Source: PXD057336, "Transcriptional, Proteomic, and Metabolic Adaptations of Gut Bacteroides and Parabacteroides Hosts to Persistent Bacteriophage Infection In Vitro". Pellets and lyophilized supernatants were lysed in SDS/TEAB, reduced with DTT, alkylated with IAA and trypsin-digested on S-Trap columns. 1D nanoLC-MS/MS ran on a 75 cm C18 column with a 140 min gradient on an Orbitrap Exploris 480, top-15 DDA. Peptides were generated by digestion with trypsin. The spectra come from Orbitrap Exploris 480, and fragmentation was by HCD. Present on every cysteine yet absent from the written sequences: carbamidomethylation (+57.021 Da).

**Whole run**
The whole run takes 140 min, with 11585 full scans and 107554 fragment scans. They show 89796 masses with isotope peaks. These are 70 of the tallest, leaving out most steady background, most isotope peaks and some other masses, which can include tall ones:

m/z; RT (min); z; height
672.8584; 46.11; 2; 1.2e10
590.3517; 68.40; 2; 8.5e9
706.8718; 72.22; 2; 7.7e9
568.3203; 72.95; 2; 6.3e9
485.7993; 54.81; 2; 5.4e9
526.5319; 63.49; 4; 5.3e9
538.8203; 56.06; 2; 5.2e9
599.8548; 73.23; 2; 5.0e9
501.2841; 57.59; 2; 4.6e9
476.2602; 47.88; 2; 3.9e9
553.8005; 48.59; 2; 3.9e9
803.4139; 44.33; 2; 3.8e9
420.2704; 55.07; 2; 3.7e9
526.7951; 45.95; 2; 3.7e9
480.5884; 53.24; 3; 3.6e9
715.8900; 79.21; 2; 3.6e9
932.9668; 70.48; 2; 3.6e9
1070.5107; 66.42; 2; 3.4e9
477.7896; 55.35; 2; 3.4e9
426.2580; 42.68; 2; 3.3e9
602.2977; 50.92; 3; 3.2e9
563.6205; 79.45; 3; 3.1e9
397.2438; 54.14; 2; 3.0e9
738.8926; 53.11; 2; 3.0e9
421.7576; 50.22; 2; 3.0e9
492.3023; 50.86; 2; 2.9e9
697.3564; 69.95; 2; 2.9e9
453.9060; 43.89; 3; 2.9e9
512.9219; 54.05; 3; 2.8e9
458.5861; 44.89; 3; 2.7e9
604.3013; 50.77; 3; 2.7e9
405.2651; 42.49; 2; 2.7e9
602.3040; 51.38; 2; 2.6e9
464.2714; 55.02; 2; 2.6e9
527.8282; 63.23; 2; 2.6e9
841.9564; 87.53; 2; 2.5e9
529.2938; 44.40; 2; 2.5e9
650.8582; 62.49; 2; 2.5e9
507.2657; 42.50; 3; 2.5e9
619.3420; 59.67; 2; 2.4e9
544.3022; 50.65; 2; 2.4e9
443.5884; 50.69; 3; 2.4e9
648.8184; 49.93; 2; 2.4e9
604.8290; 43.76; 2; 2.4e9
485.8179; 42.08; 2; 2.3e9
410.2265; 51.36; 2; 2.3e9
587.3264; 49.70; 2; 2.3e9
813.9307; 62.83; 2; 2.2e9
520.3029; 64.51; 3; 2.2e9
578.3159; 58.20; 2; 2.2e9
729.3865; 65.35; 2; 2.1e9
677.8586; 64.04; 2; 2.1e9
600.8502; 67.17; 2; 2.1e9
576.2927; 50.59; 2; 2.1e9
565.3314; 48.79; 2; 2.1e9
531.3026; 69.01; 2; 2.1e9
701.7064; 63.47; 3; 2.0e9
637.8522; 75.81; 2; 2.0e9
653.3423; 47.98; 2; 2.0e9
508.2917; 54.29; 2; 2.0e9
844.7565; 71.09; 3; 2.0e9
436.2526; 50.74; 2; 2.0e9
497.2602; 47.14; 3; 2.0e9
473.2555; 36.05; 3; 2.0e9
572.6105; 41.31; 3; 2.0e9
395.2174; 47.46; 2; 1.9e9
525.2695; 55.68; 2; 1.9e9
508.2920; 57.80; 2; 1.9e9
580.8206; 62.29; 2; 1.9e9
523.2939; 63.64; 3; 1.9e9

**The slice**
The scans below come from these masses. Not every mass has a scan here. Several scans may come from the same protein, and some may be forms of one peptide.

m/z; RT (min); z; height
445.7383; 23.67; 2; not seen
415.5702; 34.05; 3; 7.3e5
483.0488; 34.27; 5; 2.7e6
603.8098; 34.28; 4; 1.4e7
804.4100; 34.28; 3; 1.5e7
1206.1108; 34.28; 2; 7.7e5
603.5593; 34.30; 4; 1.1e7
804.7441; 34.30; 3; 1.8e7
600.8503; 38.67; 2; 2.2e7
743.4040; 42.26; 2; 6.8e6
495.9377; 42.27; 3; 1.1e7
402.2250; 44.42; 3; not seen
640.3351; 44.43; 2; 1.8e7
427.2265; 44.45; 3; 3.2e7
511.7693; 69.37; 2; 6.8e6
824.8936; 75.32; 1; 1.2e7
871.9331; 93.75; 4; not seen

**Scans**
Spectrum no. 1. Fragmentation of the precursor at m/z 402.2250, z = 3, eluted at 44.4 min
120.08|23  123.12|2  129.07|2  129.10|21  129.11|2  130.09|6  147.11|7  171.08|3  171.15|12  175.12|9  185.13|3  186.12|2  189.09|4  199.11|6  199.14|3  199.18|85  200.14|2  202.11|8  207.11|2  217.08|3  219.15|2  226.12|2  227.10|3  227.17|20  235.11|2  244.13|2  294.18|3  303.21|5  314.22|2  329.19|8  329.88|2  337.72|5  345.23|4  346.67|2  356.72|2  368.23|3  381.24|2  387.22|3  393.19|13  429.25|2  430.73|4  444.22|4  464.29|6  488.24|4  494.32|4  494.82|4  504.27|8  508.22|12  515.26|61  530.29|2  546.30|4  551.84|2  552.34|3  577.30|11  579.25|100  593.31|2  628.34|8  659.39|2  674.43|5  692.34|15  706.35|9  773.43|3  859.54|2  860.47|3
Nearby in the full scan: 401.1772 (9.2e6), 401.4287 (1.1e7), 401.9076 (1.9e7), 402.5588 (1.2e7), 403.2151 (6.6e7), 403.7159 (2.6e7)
Ion assignments: no ion series assigned
Top candidate: unknown

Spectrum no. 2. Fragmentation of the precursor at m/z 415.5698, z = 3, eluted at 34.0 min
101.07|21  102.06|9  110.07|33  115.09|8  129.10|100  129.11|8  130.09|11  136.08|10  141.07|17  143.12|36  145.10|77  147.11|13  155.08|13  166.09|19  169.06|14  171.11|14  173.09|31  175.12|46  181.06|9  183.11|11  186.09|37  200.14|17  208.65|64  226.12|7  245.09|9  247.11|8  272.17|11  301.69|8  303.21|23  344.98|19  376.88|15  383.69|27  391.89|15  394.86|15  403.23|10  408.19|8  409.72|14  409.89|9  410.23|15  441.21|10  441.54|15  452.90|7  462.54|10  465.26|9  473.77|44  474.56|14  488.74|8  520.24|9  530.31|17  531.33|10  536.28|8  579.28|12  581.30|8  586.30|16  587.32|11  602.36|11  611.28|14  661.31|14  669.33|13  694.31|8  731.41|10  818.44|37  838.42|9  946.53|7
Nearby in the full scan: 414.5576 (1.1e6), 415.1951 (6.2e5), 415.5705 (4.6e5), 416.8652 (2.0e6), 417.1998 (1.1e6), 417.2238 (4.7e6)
Ion assignments:
y3 2+: 208.65
y1: 175.12
y8 2+: 473.77
b2: 186.09
y7: 818.44
y2: 303.21
y9 2+: 530.31
y3-NH3 2+: 200.14
y10 3+: 391.89
y7 2+ isotope: 410.23
b2-NH3: 169.06
y7 2+: 409.72
y5: 602.36
y6: 731.41
y4: 531.33
precursor-NH3 3+: 409.89
y8-NH3 2+: 465.26
Imm-E: 102.06
y5 2+: 301.69
Imm-R: 129.11
y8: 946.53
Top candidate: ANIKSEADIKR
Estimated confidence: confident, 99%

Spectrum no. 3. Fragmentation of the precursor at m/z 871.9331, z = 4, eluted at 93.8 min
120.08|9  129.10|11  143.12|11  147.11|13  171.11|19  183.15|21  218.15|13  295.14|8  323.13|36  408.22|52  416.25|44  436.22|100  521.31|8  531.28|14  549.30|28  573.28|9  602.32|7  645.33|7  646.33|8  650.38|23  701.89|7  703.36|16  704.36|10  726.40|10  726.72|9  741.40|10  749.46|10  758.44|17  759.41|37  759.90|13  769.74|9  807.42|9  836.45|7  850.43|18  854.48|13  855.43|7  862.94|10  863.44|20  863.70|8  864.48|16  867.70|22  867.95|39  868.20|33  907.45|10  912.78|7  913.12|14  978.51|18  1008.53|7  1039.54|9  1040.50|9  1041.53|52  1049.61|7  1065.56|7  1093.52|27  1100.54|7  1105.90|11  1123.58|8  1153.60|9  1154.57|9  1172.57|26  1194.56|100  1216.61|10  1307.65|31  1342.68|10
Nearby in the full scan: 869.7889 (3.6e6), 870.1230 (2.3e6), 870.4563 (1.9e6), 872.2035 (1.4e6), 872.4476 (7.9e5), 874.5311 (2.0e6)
Ion assignments: no ion series assigned
Top candidate: not identified

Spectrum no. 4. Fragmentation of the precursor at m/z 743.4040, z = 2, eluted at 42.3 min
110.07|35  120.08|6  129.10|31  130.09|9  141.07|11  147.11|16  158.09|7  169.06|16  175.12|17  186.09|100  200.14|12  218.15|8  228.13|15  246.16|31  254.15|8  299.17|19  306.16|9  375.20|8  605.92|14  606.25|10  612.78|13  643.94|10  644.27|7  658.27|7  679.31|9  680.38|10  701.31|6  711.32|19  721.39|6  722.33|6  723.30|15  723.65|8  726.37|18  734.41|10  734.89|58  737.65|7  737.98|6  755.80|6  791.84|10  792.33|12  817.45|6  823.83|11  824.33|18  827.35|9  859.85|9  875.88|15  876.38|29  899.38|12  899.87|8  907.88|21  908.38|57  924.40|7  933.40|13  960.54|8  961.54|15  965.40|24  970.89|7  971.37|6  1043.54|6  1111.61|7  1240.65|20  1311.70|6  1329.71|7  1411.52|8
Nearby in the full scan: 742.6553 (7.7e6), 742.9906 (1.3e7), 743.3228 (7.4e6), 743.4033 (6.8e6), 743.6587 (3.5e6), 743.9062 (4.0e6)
Ion assignments:
precursor-NH3 2+: 734.89
y2: 246.16
b11: 1240.65
y1: 175.12
precursor-H2O 2+: 734.41
y3: 375.20
y1-NH3: 158.09
b10: 1111.61
y12: 1329.71
y7: 817.45
b12: 1311.70
y9: 1043.54
Top candidate: RGTKPESLIEEAR
Estimated confidence: confident, 99%

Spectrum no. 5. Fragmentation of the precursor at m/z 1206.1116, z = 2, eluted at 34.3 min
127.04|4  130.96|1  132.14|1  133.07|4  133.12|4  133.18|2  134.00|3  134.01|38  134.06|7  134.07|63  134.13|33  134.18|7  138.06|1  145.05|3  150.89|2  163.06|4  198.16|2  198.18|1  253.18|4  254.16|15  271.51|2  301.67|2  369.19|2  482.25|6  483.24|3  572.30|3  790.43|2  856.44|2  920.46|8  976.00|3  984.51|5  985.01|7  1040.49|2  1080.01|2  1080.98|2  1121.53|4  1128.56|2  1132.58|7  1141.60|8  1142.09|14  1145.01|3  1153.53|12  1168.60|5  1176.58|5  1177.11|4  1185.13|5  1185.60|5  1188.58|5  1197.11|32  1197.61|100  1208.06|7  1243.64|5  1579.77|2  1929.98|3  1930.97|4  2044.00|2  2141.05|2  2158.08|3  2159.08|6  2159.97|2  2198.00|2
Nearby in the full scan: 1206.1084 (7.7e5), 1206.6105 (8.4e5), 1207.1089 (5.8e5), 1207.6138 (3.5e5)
Ion assignments:
precursor-NH3 2+: 1197.61
precursor-H2O 2+: 1197.11
b2: 254.16
b17 2+: 920.46
b18 2+ isotope: 985.01
b21 2+: 1132.58
b4: 482.25
y20 isotope: 2159.08
y11: 1168.60
b18 2+: 984.51
b11: 1243.64
y18 isotope: 1930.97
y20: 2158.08
b18-NH3 2+: 976.00
y18: 1929.98
y5: 572.30
y10: 1040.49
y15: 1579.77
y19: 2044.00
y20-NH3: 2141.05
Top candidate: RPNNPPRPQGEKPAGNEKPAQE
Estimated confidence: probable, 90%

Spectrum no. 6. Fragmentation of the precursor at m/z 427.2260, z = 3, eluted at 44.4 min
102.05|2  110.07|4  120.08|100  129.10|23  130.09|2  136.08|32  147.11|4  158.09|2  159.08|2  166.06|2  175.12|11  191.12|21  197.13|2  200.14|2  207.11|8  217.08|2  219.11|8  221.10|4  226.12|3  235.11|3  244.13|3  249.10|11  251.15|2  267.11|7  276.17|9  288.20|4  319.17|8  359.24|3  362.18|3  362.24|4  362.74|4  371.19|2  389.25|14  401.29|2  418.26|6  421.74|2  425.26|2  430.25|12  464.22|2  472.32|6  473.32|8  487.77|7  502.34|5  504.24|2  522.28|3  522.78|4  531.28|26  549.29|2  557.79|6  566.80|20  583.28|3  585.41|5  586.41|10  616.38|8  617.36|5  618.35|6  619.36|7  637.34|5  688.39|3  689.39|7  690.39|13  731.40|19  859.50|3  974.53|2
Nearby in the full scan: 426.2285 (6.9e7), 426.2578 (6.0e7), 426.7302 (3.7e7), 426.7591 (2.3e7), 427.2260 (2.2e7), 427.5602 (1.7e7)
Ion assignments:
Imm-F: 120.08
y9 2+: 531.28
a2: 191.12
y10 2+: 566.80
y6: 731.40
y3: 389.25
y7 2+: 430.25
y1: 175.12
y2: 276.17
y5: 616.38
b2: 219.11
y8 2+: 487.77
y10-H2O 2+: 557.79
y4: 502.34
y9-H2O 2+: 522.28
y7: 859.50
internal DK: 244.13
y8: 974.53
y7-NH3 2+: 421.74
y1-NH3: 158.09
internal AS: 159.08
Top candidate: FASDKDNLITR
Estimated confidence: confident, 99%

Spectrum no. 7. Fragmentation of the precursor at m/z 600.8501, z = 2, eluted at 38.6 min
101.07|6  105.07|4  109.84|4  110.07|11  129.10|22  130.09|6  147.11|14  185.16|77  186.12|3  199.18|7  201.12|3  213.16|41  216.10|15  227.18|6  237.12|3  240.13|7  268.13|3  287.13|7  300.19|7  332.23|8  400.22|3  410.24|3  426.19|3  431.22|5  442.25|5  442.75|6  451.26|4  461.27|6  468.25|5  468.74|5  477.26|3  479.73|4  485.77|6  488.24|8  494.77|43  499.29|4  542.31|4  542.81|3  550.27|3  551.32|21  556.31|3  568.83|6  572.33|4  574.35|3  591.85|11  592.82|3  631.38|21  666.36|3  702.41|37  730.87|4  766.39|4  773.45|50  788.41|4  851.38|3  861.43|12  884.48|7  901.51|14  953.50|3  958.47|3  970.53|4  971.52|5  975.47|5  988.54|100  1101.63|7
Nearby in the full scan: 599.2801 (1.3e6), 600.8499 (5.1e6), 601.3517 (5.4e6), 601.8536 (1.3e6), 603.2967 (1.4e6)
Ion assignments: no ion series assigned
Top candidate: none found

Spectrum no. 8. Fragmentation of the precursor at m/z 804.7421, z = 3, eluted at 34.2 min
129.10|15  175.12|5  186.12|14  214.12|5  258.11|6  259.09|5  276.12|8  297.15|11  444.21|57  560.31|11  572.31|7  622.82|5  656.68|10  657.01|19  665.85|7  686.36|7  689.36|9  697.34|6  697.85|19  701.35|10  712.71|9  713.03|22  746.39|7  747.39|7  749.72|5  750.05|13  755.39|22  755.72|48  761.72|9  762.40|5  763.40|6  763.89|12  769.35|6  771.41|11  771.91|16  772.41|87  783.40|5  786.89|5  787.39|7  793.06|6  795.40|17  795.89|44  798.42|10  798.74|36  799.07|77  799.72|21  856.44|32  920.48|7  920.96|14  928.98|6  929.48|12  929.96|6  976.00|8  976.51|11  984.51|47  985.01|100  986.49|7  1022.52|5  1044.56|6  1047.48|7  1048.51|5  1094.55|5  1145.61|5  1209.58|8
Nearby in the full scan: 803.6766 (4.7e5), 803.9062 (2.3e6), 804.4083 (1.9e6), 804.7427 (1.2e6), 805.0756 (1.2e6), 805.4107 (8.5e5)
Ion assignments:
b18 2+: 985.01
precursor-NH3 3+: 799.07
y4: 444.21
precursor-H2O 3+: 798.74
b16 2+: 856.44
b17 2+: 920.96
b18-H2O 2+ isotope: 976.51
internal PAQ: 297.15
y6: 701.35
b18-H2O 2+: 976.00
y2: 276.12
b12 2+: 686.36
y5: 572.31
y2-H2O: 258.11
y2-NH3: 259.09
Top candidate: RPNNPPRPQGEKPAGN(+0.98)EKPAQE
Estimated confidence: unlikely, 30%
Also possible: RPN(+0.98)NPPRPQGEKPAGNEKPAQE (unlikely, 20%)
The peaks do not settle the modification site.

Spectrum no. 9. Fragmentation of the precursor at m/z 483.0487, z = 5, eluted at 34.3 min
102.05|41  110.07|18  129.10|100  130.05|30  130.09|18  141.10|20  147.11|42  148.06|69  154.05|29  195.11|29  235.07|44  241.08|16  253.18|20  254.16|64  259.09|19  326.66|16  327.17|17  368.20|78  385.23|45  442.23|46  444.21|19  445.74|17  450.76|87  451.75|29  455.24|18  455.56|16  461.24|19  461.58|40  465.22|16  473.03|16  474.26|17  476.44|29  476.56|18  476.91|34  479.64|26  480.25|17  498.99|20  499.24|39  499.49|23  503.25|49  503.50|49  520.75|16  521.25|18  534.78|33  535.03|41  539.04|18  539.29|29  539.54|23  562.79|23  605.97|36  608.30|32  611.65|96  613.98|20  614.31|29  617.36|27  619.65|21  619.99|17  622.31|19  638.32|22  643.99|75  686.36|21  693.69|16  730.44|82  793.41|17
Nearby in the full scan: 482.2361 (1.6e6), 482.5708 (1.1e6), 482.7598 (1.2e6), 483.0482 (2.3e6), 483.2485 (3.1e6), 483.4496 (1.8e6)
Ion assignments:
y17 3+: 611.65
b3: 368.20
y18 3+: 643.99
y1: 148.06
b2: 254.16
Imm-E: 102.05
y1-H2O: 130.05
b17 3+ isotope: 614.31
precursor-NH3 5+: 479.64
b12 2+: 686.36
b17 3+: 613.98
b11 2+: 622.31
y2-NH3: 259.09
y4: 444.21
y10 2+ isotope: 521.25
y10 2+: 520.75
b4-NH3: 465.22
Top candidate: RPNNPPRPQGEKPAGNEKPAQE
Estimated confidence: probable, 90%

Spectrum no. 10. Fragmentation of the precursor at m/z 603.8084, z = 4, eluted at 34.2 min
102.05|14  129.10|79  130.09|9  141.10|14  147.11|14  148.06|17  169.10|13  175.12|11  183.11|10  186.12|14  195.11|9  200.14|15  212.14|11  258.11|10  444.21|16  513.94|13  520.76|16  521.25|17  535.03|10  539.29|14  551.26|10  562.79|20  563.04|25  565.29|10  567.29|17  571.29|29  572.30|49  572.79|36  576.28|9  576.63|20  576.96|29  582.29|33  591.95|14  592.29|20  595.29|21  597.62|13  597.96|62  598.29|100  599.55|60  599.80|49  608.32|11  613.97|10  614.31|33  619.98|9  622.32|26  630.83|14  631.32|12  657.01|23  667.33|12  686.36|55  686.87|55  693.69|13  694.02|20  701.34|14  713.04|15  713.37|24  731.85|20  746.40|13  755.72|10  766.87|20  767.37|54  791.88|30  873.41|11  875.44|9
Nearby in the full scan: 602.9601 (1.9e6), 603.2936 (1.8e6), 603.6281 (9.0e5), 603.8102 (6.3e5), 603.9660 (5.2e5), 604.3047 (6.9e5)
Ion assignments:
b12 2+ isotope: 686.87
b12 2+: 686.36
y5: 572.30
b17 3+ isotope: 614.31
b11 2+: 622.32
y1: 148.06
y10 2+: 520.76
y4: 444.21
Imm-E: 102.05
y6: 701.34
b14 3+: 513.94
y2-H2O: 258.11
b17 3+: 613.97
y11-NH3 2+: 576.28
Top candidate: RPNNPPRPQGEKPAGNEKPAQE with an M+1 precursor
Estimated confidence: unlikely, 35%

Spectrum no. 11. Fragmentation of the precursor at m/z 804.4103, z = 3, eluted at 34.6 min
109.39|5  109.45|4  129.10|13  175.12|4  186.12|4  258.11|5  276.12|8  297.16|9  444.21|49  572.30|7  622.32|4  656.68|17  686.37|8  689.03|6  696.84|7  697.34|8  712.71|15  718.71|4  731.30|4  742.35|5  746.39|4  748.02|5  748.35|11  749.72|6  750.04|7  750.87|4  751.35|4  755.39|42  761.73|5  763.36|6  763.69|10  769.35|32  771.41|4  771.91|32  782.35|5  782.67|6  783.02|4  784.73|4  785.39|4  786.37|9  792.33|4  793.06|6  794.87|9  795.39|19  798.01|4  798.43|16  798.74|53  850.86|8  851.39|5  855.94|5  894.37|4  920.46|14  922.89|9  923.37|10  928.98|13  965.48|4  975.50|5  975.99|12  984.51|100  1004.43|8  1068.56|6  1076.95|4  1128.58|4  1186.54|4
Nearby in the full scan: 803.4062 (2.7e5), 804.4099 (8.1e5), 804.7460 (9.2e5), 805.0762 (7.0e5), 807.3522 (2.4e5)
Same neutral mass as scan 5, in a different charge state and at about the same time. Recurring here: scan 5's b17 2+, b18 2+ and y5.
Ion assignments:
b18 2+: 984.51
precursor-NH3 3+: 798.74
y4: 444.21
b17 2+: 920.46
b18-NH3 2+: 975.99
internal PAQ: 297.16
y2: 276.12
b12 2+: 686.37
y5: 572.30
b20 2+: 1068.56
y2-H2O: 258.11
b18-H2O 2+: 975.50
b16 2+: 855.94
b11 2+: 622.32
y18 2+: 965.48
Top candidate: RPNNPPRPQGEKPAGNEKPAQE
Estimated confidence: probable, 90%

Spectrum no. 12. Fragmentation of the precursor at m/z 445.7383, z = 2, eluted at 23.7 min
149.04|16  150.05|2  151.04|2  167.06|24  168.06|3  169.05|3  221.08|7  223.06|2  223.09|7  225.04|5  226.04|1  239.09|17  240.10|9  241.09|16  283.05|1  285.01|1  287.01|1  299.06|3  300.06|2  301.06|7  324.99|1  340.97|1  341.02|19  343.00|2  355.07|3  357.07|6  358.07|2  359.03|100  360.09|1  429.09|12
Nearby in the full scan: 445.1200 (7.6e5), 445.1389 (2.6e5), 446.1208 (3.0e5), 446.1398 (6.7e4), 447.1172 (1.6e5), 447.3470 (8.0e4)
Ion assignments: no ion series assigned
Top candidate: none found

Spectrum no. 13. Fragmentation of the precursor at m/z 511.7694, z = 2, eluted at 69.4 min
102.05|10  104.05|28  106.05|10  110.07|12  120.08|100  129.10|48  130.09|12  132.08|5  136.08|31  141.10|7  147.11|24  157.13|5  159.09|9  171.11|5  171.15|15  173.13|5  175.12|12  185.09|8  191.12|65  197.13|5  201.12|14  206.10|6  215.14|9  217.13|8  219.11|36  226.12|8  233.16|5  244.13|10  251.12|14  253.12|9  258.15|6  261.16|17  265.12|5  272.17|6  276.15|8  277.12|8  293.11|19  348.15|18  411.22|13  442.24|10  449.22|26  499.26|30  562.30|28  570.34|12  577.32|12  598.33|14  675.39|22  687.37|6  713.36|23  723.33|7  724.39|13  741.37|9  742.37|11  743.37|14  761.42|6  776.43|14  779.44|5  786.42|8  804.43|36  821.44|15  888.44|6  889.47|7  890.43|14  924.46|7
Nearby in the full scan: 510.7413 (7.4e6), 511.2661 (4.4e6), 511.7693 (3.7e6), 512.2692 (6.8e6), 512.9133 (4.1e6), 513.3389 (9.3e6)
Ion assignments:
Imm-F: 120.08
a2: 191.12
y1-H2O: 129.10
y7: 804.43
b2: 219.11
Imm-M: 104.05
y5: 562.30
y4: 449.22
y1: 147.11
y6: 675.39
b3: 348.15
y2: 261.16
y1-NH3: 130.09
Imm-E: 102.05
y2-NH3: 244.13
internal FE: 277.12
y7-H2O: 786.42
internal IG: 171.11
Top candidate: AFEIIGMNK
Estimated confidence: confident, 99%

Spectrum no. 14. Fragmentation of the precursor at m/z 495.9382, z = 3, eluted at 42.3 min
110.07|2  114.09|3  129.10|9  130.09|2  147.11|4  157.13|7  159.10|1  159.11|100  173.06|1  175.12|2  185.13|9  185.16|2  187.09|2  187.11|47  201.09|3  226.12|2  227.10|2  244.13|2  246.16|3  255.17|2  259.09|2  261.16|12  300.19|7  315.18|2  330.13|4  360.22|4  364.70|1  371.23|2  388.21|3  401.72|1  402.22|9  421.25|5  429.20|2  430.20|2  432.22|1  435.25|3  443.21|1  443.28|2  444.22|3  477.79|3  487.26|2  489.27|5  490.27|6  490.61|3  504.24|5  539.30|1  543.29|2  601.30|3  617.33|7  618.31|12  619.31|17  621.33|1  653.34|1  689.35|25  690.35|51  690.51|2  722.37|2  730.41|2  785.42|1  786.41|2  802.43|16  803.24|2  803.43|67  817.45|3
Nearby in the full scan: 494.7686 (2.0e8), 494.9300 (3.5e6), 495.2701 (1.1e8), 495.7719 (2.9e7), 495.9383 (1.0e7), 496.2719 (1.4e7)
The same neutral mass as scan 4, at another charge and at about the same time. Recurring here: scan 4's y1, y2 and y7.
Ion assignments:
y5: 617.33
precursor-NH3 3+: 490.27
y4: 504.24
y7: 817.45
y2: 246.16
b8 2+: 435.25
y6: 730.41
y1: 175.12
b4: 443.28
b3: 315.18
Top candidate: RGTKPESLIEEAR
Estimated confidence: probable, 90%
Likely also present: SVIAEEVNK/2 at m/z 494.77, with y1 147.11, b2 187.11, y2 261.16, b3 300.19, y3 360.22, b4 371.23, y4 489.27, y5 618.31, y6 689.35, y7 802.43

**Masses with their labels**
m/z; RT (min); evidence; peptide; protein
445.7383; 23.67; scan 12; unknown; -
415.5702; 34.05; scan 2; ANIKSEADIKR; PSP1 C-terminal domain-containing protein (A0AAQ0RTC3)
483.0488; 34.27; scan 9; RPNNPPRPQGEKPAGNEKPAQE; PSP1 C-terminal domain-containing protein (A0AAQ0RTC3)
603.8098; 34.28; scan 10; RPNNPPRPQGEKPAGNEKPAQE with an M+1 precursor (only a guess); PSP1 C-terminal domain-containing protein (A0AAQ0RTC3), if the peptide is right
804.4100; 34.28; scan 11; RPNNPPRPQGEKPAGNEKPAQE; PSP1 C-terminal domain-containing protein (A0AAQ0RTC3)
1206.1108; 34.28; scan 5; RPNNPPRPQGEKPAGNEKPAQE; PSP1 C-terminal domain-containing protein (A0AAQ0RTC3)
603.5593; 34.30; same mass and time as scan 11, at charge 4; RPNNPPRPQGEKPAGNEKPAQE; PSP1 C-terminal domain-containing protein (A0AAQ0RTC3)
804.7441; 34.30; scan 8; RPNNPPRPQGEKPAGN(+0.98)EKPAQE (only a guess); PSP1 C-terminal domain-containing protein (A0AAQ0RTC3), if the peptide is right
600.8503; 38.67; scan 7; unknown; -
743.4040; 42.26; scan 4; RGTKPESLIEEAR; PSP1 C-terminal domain-containing protein (A0AAQ0RTC3)
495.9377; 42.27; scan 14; RGTKPESLIEEAR; PSP1 C-terminal domain-containing protein (A0AAQ0RTC3)
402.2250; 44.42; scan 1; unknown; -
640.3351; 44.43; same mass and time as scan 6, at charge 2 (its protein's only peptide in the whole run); FASDKDNLITR; aguA (rests on one peptide)
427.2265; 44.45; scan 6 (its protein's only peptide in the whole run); FASDKDNLITR; aguA (rests on one peptide)
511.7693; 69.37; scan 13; AFEIIGMNK; PSP1 C-terminal domain-containing protein (A0AAQ0RTC3)
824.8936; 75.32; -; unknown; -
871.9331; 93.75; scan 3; unknown; -

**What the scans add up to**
- Scans 2, 4, 5, 9, 11, 13 and 14: 4 peptides of PSP1 C-terminal domain-containing protein (DWX27_10870, A0AAQ0RTC3, Bacteroides intestinalis). These scans cover residues 96-106, 309-330 and 431-452 of its 452 residues. Scans 8 and 10 may belong here too.